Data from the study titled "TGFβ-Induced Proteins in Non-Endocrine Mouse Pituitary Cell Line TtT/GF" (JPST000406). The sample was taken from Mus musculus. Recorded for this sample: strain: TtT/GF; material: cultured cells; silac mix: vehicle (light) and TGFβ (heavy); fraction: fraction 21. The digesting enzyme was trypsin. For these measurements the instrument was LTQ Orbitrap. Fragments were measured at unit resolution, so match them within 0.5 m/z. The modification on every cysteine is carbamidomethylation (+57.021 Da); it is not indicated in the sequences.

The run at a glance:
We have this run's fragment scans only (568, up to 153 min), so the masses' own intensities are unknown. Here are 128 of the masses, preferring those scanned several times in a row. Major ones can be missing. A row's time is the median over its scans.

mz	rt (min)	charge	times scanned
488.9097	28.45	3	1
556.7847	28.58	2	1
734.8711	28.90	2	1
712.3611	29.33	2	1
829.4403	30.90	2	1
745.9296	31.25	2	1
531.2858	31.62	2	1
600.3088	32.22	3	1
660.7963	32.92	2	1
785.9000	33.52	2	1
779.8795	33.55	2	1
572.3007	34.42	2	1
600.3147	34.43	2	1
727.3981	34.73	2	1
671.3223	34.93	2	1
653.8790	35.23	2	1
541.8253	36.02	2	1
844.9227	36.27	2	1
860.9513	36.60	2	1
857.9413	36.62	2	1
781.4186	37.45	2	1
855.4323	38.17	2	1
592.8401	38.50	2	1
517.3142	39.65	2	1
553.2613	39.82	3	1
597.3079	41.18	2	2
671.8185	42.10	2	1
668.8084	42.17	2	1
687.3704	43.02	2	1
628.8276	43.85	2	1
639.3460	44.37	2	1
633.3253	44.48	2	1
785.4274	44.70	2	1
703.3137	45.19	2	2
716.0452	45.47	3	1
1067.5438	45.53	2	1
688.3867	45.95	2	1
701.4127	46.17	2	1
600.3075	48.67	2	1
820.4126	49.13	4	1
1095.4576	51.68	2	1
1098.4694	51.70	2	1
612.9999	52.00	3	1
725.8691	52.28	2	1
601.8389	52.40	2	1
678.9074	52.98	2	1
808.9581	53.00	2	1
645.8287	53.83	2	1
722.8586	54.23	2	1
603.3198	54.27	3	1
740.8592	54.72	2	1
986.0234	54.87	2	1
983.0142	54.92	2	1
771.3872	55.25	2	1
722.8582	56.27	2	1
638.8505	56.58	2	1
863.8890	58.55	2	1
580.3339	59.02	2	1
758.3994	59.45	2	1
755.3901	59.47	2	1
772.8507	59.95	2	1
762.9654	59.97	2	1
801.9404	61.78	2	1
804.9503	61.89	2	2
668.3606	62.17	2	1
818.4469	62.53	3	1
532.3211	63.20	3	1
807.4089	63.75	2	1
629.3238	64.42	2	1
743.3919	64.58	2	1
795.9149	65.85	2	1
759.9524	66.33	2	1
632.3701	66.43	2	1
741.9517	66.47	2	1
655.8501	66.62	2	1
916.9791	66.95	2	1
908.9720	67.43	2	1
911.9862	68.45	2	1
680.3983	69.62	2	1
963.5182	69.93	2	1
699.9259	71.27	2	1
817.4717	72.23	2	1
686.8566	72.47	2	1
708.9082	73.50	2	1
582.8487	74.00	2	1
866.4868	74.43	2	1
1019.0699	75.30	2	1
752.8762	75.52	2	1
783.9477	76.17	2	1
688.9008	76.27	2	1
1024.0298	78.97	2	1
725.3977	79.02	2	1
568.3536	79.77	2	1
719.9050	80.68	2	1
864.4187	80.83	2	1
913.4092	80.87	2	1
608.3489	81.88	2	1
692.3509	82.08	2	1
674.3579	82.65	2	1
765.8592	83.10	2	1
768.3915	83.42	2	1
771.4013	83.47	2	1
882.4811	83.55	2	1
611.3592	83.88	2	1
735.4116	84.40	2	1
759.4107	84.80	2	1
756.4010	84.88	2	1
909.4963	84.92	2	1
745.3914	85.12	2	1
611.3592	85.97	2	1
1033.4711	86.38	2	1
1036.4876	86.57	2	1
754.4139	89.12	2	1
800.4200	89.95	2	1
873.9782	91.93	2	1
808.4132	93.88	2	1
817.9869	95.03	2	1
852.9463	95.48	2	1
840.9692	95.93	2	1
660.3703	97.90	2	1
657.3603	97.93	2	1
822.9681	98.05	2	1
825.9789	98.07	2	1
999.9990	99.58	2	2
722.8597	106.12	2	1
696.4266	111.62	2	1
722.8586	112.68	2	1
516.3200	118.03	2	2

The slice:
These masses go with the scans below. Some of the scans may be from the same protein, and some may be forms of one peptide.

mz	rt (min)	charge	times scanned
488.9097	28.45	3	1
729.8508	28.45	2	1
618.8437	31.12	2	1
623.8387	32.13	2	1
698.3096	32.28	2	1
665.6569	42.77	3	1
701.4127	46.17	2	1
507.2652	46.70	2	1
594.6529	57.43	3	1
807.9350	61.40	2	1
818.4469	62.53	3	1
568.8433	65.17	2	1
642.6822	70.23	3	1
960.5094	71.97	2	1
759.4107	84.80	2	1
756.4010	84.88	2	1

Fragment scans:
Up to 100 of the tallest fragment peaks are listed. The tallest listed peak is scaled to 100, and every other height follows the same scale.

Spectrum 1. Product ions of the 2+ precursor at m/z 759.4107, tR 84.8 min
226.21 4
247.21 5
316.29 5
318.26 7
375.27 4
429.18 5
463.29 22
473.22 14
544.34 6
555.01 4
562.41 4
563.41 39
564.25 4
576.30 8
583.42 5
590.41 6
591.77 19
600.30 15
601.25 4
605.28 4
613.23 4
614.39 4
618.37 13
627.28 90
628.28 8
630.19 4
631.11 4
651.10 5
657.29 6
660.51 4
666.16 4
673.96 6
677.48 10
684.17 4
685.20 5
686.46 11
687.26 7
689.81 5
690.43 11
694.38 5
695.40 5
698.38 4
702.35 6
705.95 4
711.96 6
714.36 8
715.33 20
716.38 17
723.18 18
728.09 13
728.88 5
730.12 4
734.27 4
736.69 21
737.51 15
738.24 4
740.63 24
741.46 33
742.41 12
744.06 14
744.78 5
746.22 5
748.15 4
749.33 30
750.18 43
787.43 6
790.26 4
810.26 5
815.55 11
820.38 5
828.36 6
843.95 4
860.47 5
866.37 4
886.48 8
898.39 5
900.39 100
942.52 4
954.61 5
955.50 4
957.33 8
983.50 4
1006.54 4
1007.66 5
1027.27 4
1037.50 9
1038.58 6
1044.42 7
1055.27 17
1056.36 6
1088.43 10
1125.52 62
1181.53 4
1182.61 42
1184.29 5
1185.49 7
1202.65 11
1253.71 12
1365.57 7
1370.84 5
Likeliest peptide: YTAGPQPLNIFYK(+6.02) (0.99)
Interpreted peaks:
900.39  y7
627.28  y11^2+
1125.52  y9
750.18  precursor-H2O^2+
1182.61  y10
563.41  y9^2+
463.29  y3
715.33  b7
591.77  y10^2+
600.30  b6-H2O
473.22  b5-NH3
618.37  b6
1253.71  y11
690.43  y5
1202.65  b11
1037.50  b10-H2O
576.30  y4
1185.49  b11-NH3
828.36  b8
316.29  y2
698.38  b7-NH3
942.52  b9

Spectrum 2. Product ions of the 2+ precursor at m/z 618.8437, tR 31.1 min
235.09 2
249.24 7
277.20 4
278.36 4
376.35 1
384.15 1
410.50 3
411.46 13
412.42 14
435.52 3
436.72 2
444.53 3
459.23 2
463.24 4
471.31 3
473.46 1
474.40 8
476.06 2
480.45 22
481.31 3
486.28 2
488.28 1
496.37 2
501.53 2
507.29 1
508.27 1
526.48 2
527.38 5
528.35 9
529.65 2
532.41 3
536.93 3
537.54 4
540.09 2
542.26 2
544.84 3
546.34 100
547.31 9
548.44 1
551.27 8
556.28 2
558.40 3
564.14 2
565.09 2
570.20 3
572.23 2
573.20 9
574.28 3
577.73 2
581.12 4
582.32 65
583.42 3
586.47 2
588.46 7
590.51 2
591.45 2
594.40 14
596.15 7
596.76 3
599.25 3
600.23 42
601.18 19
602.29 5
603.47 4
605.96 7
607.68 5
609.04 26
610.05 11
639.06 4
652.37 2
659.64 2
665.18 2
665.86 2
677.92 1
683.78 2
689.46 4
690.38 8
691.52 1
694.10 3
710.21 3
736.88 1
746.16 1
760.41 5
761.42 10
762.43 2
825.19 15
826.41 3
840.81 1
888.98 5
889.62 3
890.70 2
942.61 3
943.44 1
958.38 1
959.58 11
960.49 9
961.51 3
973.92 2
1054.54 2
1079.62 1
Likeliest peptide: YIAQAYDK(+6.02)PR(+6.02) (0.99)
Interpreted peaks:
480.45  b8^2+
412.42  y3
959.58  b8
761.42  y6
528.35  y9-H2O^2+
960.49  y8
547.31  b5
690.38  y5
249.24  a2
527.38  y4
277.20  b2
961.51  y8 iso1
762.43  y6 iso1
548.44  b5 iso1
691.52  y5 iso1

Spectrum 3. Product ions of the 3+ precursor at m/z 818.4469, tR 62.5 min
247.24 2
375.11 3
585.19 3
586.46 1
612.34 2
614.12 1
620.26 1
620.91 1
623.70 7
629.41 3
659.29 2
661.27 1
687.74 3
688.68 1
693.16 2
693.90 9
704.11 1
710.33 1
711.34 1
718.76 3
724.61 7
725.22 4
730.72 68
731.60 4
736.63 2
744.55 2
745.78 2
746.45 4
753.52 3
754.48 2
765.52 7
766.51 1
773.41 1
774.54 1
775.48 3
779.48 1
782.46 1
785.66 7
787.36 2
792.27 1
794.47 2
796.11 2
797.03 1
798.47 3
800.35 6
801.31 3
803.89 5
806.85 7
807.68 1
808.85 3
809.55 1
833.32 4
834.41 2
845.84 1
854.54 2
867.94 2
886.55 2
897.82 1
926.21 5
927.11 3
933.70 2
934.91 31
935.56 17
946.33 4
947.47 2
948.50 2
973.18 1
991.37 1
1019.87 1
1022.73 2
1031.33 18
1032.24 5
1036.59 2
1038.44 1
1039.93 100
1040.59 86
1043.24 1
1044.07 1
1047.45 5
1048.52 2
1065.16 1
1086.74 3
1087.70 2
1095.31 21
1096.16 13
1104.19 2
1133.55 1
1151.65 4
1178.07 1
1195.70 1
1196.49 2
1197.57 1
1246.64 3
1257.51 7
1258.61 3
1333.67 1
Likeliest peptide: VFQPLPHENK(+6.02)PLTLSSYQTNK(+6.02) (0.99)
Interpreted peaks:
1039.93  y18^2+
730.72  y19-H2O^3+ or y19-NH3^3+
934.91  y16^2+
1095.31  y19-H2O^2+
1031.33  y18-H2O^2+ or y18-NH3^2+
693.90  y18^3+
1257.51  y11
1047.45  y9
746.45  y6
833.32  y7
946.33  y8
753.52  y13^2+
585.19  b5
629.41  y11^2+
1258.61  y11 iso1
375.11  b3
1196.49  b10
948.50  b8
854.54  b15^2+
886.55  y15^2+
1048.52  y9 iso1
834.41  y7 iso1
947.47  y8 iso1
1197.57  b10 iso1

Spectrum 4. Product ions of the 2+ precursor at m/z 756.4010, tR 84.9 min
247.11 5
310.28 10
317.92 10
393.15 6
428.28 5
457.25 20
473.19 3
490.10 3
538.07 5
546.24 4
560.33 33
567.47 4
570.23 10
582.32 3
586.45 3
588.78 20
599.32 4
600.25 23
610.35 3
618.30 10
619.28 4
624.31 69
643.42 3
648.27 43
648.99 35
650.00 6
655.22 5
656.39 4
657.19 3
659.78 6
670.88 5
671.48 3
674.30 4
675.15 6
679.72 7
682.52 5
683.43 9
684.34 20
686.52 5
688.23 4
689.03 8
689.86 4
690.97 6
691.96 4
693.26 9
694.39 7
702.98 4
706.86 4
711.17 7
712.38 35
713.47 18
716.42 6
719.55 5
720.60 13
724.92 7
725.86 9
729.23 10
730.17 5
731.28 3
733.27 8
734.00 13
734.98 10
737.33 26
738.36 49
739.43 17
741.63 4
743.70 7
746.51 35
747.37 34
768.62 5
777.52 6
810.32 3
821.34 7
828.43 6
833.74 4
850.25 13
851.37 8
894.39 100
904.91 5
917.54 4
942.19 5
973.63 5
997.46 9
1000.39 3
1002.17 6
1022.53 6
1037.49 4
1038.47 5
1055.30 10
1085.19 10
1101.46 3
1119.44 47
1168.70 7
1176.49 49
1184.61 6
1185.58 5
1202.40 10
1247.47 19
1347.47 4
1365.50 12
Against scan 1, this peptide measures about 6.02 Da lighter. The peaks in common include scan 1's b6, b8, b9 and b11. Shifted by that mass: scan 1's y2 to 310.28, y3 to 457.25, y4 to 570.23, y5 to 684.34, y7 to 894.39.
Likeliest peptide: YTAGPQPLNIFYK (0.99)
Interpreted peaks:
894.39  y7
624.31  y11^2+
1176.49  y10
1119.44  y9
560.33  y9^2+
600.25  b6-H2O
457.25  y3
684.34  y5
588.78  y10^2+
1247.47  y11
1365.50  b12
618.30  b6
1055.30  b10
1202.40  b11
317.92  b3-H2O
570.23  y4
310.28  y2
1184.61  b11-H2O
393.15  b4
828.43  b8
1022.53  y8
1038.47  b10-NH3
247.11  b2-H2O
942.19  b9
1347.47  b12-H2O
619.28  b6 iso1
1037.49  b10-H2O
810.32  b8-H2O
490.10  b5

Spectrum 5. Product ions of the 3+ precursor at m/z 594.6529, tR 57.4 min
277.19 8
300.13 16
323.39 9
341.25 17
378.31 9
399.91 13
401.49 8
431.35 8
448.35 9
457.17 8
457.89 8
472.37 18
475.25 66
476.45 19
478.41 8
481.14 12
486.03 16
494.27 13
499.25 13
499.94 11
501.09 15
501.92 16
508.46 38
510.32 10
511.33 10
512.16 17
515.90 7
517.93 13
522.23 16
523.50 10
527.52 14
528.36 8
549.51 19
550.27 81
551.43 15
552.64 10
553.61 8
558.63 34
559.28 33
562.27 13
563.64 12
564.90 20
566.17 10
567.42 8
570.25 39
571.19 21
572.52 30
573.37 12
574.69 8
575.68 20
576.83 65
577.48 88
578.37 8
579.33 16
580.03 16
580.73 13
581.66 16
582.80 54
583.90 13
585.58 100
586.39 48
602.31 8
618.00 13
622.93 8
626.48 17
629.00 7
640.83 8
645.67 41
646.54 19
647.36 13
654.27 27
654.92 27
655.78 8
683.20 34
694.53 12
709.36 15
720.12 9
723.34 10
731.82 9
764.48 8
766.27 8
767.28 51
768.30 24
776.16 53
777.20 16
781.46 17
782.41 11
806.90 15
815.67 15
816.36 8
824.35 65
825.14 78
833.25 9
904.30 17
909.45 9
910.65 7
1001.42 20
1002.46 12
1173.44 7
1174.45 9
Likeliest peptide: K(+6.02)PWLSYPHYEPPQK(+6.02) (0.99)
Interpreted peaks:
550.27  y13^3+
475.25  y4
824.35  y13^2+
582.80  y9^2+
776.16  y12^2+
767.28  y6
508.46  b8^2+
683.20  y11^2+
654.27  b10^2+
768.30  y6 iso1
1001.42  y8
476.45  y4 iso1
781.46  b6
904.30  y7
626.48  y10^2+
1002.46  y8 iso1
782.41  b6 iso1
378.31  y3

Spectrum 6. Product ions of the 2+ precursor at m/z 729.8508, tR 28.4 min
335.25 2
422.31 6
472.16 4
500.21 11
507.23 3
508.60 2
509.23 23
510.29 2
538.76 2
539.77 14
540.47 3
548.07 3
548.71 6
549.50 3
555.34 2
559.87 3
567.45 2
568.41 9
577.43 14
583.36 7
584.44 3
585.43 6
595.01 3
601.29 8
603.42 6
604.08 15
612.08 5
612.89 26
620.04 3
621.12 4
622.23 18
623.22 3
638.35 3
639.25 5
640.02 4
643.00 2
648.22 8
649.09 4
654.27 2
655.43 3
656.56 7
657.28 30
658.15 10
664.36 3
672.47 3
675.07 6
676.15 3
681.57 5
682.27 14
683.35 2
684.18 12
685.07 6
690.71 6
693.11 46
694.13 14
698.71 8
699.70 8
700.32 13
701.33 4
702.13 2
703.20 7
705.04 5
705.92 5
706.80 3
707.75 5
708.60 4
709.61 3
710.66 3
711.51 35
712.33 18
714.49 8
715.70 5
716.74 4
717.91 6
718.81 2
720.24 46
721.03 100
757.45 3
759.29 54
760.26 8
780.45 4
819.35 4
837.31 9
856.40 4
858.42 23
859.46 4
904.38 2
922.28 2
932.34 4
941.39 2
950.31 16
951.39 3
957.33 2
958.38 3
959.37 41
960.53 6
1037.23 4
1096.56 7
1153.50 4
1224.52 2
Likeliest peptide: YAAGHTVHLSSCR (0.99)
Interpreted peaks:
721.03  precursor-H2O^2+
759.29  y6
959.37  y8
612.89  y11^2+
509.23  y4
858.42  y7
622.23  y5
950.31  b9
539.77  y9-H2O^2+
577.43  y10^2+
682.27  b7-H2O
700.32  b7
500.21  b5
568.41  y10-H2O^2+
837.31  b8
601.29  b6
760.26  y6 iso1
960.53  y8 iso1
472.16  a5
859.46  y7 iso1
1153.50  y10
932.34  b9-H2O
701.33  b7 iso1
819.35  b8-H2O
951.39  b9 iso1
623.22  y5 iso1
510.29  y4 iso1
683.35  b7-H2O iso1
1224.52  y11
941.39  y8-H2O

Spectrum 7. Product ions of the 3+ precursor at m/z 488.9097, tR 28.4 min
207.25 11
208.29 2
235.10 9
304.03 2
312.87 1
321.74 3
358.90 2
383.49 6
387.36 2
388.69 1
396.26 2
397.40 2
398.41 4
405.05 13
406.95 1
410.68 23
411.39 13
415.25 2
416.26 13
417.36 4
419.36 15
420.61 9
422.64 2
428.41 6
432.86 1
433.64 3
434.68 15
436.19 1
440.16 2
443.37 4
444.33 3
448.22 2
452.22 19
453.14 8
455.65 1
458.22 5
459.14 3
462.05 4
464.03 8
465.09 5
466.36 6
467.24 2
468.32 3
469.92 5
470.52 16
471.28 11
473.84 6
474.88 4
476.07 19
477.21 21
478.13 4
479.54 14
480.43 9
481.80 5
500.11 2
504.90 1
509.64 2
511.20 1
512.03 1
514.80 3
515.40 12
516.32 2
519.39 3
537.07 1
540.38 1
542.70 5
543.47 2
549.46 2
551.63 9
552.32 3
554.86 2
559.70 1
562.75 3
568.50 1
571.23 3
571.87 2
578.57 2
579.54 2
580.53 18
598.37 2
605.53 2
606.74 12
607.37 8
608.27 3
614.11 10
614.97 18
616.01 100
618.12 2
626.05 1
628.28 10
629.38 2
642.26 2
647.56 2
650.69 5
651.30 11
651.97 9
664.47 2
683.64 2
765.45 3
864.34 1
Against scan 6, the neutral mass is about 6.02 Da heavier. Moved by the same mass, divided by the ion's charge: that scan's y4 to 515.40, y5 to 628.28, y6 to 765.45, y10^2+ to 580.53, y11^2+ to 616.01.
Likeliest peptide: YAAGHTVHLSSCR(+6.02) (0.99)
Interpreted peaks:
616.01  y11^2+
476.07  b9^2+
580.53  y10^2+
419.36  b8^2+
434.68  y12^3+
515.40  y4
207.25  a2
651.30  y12^2+
628.28  y5
235.10  b2
551.63  y9^2+
765.45  y6
519.39  b10^2+
562.75  b11^2+
516.32  y4 iso1
629.38  y5 iso1

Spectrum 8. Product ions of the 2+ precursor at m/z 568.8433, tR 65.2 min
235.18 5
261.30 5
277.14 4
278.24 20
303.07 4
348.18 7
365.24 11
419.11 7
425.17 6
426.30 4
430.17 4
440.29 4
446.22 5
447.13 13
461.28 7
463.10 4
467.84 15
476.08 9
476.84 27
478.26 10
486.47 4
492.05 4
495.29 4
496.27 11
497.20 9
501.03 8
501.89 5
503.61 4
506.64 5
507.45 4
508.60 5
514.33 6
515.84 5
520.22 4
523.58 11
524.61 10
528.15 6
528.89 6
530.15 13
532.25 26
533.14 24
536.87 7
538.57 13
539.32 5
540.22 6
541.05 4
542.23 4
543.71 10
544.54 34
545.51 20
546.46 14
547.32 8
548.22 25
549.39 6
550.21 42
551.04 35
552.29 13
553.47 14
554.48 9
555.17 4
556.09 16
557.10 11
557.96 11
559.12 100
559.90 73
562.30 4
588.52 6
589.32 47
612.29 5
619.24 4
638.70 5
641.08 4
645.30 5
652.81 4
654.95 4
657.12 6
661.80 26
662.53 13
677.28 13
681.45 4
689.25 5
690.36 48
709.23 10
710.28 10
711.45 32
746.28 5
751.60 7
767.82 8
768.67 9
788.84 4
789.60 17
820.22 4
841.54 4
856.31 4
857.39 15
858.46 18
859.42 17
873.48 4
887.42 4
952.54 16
Likeliest peptide: LAYVTPTIPR(+6.02) (0.99)
Interpreted peaks:
690.36  y6
589.32  y5
476.84  y8^2+
548.22  b5
278.24  y2
952.54  y8
447.13  b4
530.15  b5-H2O
419.11  a4
348.18  b3
549.39  b5 iso1
746.28  b7
645.30  b6
520.22  a5

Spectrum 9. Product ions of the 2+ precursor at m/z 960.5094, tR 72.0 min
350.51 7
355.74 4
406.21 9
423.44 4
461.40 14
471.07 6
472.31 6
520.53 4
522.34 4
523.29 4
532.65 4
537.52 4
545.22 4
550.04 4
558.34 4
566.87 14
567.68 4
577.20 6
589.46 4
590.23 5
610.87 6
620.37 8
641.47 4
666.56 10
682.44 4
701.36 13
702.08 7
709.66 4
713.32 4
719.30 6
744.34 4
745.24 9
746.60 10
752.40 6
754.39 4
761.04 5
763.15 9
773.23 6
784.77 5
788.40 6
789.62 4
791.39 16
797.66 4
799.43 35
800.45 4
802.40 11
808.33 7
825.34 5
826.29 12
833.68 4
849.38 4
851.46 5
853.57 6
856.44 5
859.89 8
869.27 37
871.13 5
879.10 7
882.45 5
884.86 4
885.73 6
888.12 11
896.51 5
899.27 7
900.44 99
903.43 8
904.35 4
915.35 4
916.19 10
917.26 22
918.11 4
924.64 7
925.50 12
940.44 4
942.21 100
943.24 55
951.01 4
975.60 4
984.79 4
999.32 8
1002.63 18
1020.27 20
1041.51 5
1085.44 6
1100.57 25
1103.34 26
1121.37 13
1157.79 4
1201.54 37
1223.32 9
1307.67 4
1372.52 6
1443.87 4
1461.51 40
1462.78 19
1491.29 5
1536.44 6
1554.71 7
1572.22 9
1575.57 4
Likeliest peptide: LSGSNPYTTVTPQIINSK (0.99)
Interpreted peaks:
900.44  y8
1461.51  y13
1201.54  y11
799.43  y7
1103.34  b11-H2O
1100.57  y10
1020.27  b10
461.40  y4
701.36  b7-H2O
1121.37  b11
802.40  b8-H2O
903.43  b9-H2O
1554.71  b15-H2O
719.30  b7
882.45  y8-H2O
800.45  y7 iso1

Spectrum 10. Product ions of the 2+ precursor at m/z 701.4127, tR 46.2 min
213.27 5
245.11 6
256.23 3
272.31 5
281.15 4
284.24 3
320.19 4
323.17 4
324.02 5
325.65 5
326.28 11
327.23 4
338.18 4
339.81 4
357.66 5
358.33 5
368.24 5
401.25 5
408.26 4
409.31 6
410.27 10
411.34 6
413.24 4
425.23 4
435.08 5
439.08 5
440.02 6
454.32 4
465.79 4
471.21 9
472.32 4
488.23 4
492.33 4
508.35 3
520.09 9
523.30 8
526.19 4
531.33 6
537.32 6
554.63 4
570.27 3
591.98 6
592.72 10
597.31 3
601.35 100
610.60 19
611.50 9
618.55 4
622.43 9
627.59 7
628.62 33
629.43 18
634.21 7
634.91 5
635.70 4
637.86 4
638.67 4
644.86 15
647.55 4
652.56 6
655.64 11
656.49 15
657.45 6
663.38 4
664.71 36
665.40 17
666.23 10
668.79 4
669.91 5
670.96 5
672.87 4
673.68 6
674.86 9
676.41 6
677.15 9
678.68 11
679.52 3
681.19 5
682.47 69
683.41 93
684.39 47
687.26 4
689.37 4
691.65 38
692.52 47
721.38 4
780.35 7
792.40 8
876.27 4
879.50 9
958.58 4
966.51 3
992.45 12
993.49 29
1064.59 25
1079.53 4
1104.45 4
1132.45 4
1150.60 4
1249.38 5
Likeliest peptide: LSHANSAVVLSAVK(+6.02) (0.99)
Interpreted peaks:
601.35  y12^2+
692.52  precursor-H2O^2+
993.49  y10
1064.59  y11
644.86  y13^2+
992.45  b10
410.27  y4
622.43  y6
879.50  y9
792.40  y8
523.30  y5 or b5
780.35  b8
409.31  b4
338.18  b3
663.38  b7-H2O
721.38  y7
1150.60  b12
320.19  b3-H2O
1079.53  b11
323.17  y3

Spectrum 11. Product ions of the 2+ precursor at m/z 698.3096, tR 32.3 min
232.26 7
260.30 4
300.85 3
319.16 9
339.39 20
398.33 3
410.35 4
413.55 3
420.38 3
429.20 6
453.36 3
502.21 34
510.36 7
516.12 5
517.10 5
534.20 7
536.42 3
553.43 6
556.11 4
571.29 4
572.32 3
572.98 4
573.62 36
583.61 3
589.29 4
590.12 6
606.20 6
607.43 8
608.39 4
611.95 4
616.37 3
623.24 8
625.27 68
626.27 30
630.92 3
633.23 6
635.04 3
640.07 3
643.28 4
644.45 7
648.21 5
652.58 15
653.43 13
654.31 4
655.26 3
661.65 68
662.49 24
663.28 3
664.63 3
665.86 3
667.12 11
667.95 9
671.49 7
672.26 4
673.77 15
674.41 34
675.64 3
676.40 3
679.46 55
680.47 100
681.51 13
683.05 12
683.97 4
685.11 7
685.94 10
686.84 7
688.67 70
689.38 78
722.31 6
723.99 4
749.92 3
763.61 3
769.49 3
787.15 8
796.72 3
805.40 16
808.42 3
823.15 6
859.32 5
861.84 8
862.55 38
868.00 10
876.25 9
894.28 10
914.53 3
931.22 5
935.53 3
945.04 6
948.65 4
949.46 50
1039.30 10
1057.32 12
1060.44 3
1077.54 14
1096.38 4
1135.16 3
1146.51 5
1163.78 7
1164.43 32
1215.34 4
Likeliest peptide: CASQSGMTAYGTR(+6.02) (0.99)
Interpreted peaks:
689.38  precursor-H2O^2+
949.46  y9
862.55  y8
573.62  y5
502.21  y4
674.41  y6
1164.43  y11
339.39  y3
805.40  y7
1077.54  y10
1057.32  b10
1039.30  b10-H2O
894.28  b9
319.16  b3
876.25  b9-H2O
534.20  b5
429.20  b4-H2O
722.31  b7
1146.51  y11-H2O
516.12  b5-H2O
1096.38  b11-H2O

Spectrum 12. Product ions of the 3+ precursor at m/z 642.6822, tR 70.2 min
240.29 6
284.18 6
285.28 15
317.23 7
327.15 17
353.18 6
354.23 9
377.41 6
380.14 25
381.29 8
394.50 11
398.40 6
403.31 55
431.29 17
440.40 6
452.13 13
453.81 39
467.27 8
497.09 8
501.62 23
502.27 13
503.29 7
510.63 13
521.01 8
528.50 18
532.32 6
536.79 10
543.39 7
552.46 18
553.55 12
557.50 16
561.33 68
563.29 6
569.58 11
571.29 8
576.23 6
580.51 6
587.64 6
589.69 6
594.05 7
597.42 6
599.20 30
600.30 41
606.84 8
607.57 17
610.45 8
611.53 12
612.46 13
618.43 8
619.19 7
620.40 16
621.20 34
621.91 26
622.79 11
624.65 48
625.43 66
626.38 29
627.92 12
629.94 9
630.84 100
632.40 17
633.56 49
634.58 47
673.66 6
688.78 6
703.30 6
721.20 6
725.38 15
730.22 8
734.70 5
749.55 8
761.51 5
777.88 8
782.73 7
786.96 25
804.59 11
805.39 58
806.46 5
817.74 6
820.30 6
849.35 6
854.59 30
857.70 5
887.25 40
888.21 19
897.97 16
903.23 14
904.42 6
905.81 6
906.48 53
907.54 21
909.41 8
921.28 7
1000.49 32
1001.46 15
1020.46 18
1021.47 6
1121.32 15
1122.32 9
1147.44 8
Against scan 9, this peptide measures about 6.02 Da heavier. Shared peaks include that scan's b10. Shifted by that mass: scan 9's y4 to 467.27, y7 to 805.39, y8 to 906.48.
Likeliest peptide: LSGSNPYTTVTPQIINSK(+6.02) (0.99)
Interpreted peaks:
561.33  b11^2+
805.39  y7
403.31  y7^2+
906.48  y8
887.25  b17^2+
453.81  y8^2+
786.96  b15^2+
907.54  y8 iso1
552.46  b11-H2O^2+
1020.46  b10
327.15  b4-H2O
510.63  b10^2+
354.23  y3
467.27  y4
580.51  y5
820.30  b8
1021.47  b10 iso1
806.46  y7 iso1
734.70  y13^2+

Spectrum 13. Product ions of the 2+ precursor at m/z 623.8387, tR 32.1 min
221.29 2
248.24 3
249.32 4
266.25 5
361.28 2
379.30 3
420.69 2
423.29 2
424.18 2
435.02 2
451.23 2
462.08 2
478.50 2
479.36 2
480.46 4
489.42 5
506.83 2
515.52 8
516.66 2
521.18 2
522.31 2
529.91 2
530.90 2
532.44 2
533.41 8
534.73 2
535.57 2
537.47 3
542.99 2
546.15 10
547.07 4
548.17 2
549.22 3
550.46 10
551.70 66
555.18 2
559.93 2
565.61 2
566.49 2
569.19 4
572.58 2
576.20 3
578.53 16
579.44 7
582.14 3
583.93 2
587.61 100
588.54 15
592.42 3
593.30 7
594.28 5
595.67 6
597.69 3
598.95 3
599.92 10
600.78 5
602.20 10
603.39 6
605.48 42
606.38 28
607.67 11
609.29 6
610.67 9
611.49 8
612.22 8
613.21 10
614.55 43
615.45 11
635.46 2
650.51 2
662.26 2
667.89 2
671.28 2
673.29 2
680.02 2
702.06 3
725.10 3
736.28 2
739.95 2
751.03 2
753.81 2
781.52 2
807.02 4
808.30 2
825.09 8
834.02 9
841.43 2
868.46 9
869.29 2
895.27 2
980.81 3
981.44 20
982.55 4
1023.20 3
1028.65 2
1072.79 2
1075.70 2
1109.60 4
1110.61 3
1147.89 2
Likeliest peptide: HQISMQVAQAK(+6.02) (0.99)
Interpreted peaks:
614.55  precursor-H2O^2+
981.44  y9
868.46  y8
266.25  b2
982.55  y9 iso1
1109.60  y10
1110.61  y10 iso1
379.30  b3
248.24  b2-H2O
781.52  y7
869.29  y8 iso1
522.31  y5
423.29  y4

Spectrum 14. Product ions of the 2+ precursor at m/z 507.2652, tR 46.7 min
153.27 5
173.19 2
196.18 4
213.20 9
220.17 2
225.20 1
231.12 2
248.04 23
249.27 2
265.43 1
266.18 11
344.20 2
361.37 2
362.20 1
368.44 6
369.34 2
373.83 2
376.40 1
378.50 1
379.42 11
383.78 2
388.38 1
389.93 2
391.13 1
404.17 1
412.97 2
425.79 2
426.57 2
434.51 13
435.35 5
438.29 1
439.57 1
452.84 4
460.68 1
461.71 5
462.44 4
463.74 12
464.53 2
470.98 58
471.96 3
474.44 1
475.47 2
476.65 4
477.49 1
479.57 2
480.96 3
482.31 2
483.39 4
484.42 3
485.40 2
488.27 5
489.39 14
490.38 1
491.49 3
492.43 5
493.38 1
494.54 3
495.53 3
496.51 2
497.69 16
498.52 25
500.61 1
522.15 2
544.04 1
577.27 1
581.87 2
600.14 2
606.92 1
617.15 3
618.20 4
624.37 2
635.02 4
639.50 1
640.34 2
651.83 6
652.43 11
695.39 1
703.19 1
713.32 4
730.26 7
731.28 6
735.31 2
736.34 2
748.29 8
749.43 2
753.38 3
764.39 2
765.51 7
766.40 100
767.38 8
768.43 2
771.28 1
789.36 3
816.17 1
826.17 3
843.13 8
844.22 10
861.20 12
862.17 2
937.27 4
Likeliest peptide: SCNCLLLK(+6.02) (0.99)
Interpreted peaks:
766.40  y6
498.52  precursor-H2O^2+
248.04  b2
463.74  y7^2+
379.42  y3
266.18  y2
652.43  y5
748.29  b6
767.38  y6 iso1
730.26  b6-H2O
492.43  y4
618.20  b5-NH3
617.15  b5-H2O
344.20  b3-H2O
493.38  y4 iso1

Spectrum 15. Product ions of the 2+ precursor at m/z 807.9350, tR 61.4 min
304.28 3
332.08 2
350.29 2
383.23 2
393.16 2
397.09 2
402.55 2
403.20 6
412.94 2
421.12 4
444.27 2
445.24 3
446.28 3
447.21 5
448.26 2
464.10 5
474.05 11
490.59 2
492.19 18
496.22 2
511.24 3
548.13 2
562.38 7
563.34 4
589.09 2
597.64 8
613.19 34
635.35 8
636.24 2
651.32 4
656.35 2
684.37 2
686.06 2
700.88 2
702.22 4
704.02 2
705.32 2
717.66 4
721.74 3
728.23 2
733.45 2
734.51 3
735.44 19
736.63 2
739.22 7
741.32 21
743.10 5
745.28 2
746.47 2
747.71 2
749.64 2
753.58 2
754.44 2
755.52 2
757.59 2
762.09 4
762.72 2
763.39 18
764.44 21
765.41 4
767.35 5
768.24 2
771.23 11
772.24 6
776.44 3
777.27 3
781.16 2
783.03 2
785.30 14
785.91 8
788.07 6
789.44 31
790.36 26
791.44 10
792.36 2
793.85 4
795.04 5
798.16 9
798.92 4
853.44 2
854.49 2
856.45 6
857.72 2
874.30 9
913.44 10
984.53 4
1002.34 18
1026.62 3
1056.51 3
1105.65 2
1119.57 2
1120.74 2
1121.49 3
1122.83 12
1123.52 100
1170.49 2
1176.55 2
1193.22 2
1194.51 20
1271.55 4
Likeliest peptide: ASYVAPLTAQPATYR(+6.02) (0.99)
Interpreted peaks:
1123.52  y10
613.19  y5
741.32  y6
1194.51  y11
492.19  b5
763.39  y14-H2O^2+
1002.34  b10
785.30  b8-H2O
474.05  b5-H2O
913.44  y8
874.30  b9
597.64  y11^2+
856.45  b9-H2O
403.20  b4-H2O
464.10  a5
984.53  b10-H2O
1271.55  b13
421.12  b4
702.22  b7
445.24  y3
393.16  a4
589.09  b6

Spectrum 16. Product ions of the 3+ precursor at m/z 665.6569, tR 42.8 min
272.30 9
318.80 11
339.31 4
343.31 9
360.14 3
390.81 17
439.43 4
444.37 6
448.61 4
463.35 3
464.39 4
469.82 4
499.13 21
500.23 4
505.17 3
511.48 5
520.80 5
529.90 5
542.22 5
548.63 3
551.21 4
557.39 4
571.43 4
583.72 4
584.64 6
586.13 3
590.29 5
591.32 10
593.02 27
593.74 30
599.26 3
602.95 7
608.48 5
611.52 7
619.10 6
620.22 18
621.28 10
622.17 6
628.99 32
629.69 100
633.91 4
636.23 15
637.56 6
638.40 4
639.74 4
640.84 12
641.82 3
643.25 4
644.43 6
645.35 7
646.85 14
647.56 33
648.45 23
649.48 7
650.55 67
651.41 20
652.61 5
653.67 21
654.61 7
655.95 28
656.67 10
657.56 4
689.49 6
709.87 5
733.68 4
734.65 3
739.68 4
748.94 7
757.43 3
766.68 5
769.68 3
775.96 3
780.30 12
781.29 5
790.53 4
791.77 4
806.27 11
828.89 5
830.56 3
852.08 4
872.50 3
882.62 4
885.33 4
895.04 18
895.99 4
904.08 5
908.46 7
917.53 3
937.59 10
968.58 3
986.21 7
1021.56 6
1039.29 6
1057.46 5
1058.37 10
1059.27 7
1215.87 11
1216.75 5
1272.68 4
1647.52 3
Likeliest peptide: TSLR(+6.02)PQTFYDGSHCSAR(+6.02) (0.99)
Interpreted peaks:
653.67  y11^2+
499.13  y4
895.04  y15-H2O^2+ or y8
390.81  y7^2+
636.23  y5
780.30  y7
318.80  y5^2+
937.59  b8
1058.37  y9
272.30  b5-H2O^2+
748.94  b13^2+
1059.27  y9 iso1
689.49  b6
828.89  b14^2+
608.48  b10^2+
529.90  y9^2+
904.08  y15^2+
781.29  y7 iso1
464.39  b4
1272.68  b11
339.31  y3
500.23  y4 iso1
790.53  b7
872.50  b15^2+

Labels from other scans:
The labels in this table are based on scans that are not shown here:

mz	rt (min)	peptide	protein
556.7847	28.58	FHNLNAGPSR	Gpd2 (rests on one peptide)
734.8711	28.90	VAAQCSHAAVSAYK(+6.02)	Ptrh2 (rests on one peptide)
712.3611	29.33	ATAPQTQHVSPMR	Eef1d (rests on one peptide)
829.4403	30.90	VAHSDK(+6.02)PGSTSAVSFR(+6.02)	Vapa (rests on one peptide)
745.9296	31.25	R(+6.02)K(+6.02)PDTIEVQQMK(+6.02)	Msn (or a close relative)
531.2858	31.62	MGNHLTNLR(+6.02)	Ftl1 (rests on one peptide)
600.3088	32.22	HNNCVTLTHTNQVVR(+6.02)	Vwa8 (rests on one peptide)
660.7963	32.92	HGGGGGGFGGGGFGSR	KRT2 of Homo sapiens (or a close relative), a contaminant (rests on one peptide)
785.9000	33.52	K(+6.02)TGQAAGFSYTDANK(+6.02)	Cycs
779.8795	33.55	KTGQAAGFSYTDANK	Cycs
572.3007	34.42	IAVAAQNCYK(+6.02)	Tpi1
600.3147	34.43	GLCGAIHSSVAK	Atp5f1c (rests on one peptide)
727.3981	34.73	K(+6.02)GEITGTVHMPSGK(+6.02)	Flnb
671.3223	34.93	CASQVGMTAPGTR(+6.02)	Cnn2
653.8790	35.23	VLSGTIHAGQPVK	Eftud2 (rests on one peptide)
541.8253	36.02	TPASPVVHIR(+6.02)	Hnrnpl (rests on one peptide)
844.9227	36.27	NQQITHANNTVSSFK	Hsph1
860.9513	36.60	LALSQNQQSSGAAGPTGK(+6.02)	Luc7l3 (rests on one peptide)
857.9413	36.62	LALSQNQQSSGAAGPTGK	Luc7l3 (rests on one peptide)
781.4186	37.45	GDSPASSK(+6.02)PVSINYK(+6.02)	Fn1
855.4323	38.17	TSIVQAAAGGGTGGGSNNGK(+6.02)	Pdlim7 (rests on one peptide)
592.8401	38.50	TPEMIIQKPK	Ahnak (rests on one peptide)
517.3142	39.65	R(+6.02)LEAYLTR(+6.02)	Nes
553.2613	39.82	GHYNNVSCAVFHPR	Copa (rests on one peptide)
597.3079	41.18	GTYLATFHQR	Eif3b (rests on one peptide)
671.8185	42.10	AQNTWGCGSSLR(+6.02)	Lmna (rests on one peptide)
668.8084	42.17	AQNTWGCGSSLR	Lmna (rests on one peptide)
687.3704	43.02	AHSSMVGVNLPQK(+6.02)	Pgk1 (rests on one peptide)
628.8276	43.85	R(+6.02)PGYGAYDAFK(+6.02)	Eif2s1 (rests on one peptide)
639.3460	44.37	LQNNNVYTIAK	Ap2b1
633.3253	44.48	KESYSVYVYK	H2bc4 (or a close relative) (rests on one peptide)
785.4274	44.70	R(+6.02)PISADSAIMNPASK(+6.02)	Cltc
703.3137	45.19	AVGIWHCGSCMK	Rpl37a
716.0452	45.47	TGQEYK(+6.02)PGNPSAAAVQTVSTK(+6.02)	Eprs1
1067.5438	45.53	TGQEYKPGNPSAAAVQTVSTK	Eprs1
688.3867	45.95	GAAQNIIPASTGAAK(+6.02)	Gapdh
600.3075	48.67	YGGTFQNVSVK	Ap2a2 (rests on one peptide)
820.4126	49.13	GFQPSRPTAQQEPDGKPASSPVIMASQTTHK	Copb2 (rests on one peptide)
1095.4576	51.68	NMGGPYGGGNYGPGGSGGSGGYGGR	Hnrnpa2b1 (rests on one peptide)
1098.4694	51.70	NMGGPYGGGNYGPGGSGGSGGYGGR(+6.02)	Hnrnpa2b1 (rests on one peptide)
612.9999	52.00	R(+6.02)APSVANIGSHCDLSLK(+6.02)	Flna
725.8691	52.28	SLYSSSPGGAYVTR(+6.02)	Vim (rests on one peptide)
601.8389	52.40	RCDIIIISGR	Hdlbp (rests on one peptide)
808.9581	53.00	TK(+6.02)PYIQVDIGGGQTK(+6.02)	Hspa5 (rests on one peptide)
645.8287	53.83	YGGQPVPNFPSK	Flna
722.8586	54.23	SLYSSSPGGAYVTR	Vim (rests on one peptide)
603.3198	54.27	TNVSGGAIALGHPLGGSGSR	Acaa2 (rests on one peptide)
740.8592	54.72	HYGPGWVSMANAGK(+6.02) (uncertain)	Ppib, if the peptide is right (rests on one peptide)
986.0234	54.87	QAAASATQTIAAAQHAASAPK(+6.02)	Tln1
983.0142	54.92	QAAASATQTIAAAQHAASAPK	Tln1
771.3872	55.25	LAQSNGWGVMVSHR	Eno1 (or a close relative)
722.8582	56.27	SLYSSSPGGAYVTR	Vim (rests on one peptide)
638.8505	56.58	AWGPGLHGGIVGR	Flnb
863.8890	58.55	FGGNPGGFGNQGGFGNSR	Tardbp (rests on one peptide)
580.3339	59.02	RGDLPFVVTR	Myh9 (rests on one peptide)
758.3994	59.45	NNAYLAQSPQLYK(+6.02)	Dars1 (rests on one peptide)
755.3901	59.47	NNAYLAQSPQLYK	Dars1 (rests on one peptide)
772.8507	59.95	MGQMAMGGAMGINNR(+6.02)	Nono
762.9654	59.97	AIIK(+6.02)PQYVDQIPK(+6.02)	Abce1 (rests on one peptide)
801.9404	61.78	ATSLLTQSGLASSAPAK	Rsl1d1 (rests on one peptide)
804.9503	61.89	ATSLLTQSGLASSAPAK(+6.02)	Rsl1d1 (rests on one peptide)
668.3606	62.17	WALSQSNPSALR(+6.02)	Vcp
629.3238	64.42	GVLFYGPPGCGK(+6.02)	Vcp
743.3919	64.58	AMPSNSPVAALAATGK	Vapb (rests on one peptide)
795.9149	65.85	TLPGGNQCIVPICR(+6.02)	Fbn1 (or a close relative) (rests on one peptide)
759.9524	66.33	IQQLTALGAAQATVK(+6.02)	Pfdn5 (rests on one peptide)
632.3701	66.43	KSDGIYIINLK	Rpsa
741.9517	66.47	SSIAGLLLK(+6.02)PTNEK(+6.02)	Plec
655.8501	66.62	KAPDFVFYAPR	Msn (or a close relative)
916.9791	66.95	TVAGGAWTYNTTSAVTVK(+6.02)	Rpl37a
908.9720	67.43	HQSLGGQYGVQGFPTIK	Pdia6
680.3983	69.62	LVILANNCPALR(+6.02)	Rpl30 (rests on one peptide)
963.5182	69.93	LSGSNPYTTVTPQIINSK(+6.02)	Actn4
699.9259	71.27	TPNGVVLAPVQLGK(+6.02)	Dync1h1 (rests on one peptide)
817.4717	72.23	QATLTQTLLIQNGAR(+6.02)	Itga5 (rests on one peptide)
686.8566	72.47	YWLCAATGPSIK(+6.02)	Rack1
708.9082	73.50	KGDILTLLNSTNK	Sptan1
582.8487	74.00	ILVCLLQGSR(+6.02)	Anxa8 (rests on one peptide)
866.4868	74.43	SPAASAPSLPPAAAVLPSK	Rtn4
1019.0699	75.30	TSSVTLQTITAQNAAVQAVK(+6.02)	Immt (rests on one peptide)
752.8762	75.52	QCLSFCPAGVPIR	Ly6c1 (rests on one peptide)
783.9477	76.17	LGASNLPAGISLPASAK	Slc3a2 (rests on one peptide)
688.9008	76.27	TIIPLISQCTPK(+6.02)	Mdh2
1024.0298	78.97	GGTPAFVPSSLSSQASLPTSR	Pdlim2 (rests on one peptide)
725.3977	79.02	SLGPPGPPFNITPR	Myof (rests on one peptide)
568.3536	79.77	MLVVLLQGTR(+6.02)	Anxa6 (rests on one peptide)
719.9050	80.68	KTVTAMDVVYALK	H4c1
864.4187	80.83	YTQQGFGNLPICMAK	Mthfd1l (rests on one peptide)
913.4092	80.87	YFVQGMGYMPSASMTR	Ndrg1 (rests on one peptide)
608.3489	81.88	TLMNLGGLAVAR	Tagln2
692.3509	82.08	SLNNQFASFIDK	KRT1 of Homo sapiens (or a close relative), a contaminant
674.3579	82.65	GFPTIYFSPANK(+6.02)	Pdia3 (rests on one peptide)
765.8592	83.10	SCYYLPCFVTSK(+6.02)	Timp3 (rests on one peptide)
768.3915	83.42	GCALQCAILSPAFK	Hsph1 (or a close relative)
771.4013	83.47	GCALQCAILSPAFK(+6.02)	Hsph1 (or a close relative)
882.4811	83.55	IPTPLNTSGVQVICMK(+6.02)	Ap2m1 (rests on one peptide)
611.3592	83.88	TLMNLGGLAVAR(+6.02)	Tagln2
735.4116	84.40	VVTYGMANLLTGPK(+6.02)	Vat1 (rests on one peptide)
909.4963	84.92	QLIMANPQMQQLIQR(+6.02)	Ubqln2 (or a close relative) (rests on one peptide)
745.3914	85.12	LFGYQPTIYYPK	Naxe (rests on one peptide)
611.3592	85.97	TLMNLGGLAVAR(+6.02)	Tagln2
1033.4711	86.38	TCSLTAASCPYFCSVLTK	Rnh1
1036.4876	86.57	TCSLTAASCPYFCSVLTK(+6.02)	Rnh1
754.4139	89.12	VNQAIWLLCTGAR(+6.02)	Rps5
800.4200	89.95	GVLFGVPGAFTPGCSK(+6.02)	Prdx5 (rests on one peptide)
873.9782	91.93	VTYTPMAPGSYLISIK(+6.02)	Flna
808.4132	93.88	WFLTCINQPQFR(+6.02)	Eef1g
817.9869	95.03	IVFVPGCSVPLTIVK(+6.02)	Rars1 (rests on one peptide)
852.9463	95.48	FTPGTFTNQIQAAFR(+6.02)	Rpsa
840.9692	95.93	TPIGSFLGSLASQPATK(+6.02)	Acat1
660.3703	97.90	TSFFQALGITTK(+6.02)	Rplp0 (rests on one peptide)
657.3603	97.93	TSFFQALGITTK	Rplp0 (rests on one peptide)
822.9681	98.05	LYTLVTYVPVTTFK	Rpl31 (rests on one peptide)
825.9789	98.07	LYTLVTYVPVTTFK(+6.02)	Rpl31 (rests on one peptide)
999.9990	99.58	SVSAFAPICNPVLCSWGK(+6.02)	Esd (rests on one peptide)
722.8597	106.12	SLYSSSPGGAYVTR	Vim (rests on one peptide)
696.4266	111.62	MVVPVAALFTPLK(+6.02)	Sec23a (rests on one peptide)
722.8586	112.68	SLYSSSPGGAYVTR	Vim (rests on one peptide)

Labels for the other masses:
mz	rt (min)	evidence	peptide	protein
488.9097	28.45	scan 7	YAAGHTVHLSSCR(+6.02)	Fbln2
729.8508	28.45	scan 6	YAAGHTVHLSSCR	Fbln2
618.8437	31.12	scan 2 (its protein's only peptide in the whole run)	YIAQAYDK(+6.02)PR(+6.02)	Trap1 (rests on one peptide)
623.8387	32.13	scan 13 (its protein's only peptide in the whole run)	HQISMQVAQAK(+6.02)	Agpat4 (rests on one peptide)
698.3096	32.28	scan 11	CASQSGMTAYGTR(+6.02)	Cnn2
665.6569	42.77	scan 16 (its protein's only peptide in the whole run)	TSLR(+6.02)PQTFYDGSHCSAR(+6.02)	Mtap (rests on one peptide)
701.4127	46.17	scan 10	LSHANSAVVLSAVK(+6.02)	Ap2b1 (or a close relative)
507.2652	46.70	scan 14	SCNCLLLK(+6.02)	Eno1
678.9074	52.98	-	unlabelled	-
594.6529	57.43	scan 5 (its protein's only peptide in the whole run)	K(+6.02)PWLSYPHYEPPQK(+6.02)	Pcyox1 (rests on one peptide)
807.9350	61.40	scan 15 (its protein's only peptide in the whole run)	ASYVAPLTAQPATYR(+6.02)	Rbm14 (rests on one peptide)
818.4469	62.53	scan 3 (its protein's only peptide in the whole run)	VFQPLPHENK(+6.02)PLTLSSYQTNK(+6.02)	Cstb (rests on one peptide)
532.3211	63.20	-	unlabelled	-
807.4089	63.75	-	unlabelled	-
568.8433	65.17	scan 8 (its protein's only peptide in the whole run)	LAYVTPTIPR(+6.02)	Ppp1r12a (rests on one peptide)
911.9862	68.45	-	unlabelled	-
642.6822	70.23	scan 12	LSGSNPYTTVTPQIINSK(+6.02)	Actn4
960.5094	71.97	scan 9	LSGSNPYTTVTPQIINSK	Actn4
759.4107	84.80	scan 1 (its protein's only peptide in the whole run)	YTAGPQPLNIFYK(+6.02)	Slc33a1 (rests on one peptide)
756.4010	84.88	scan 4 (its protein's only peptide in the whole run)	YTAGPQPLNIFYK	Slc33a1 (rests on one peptide)
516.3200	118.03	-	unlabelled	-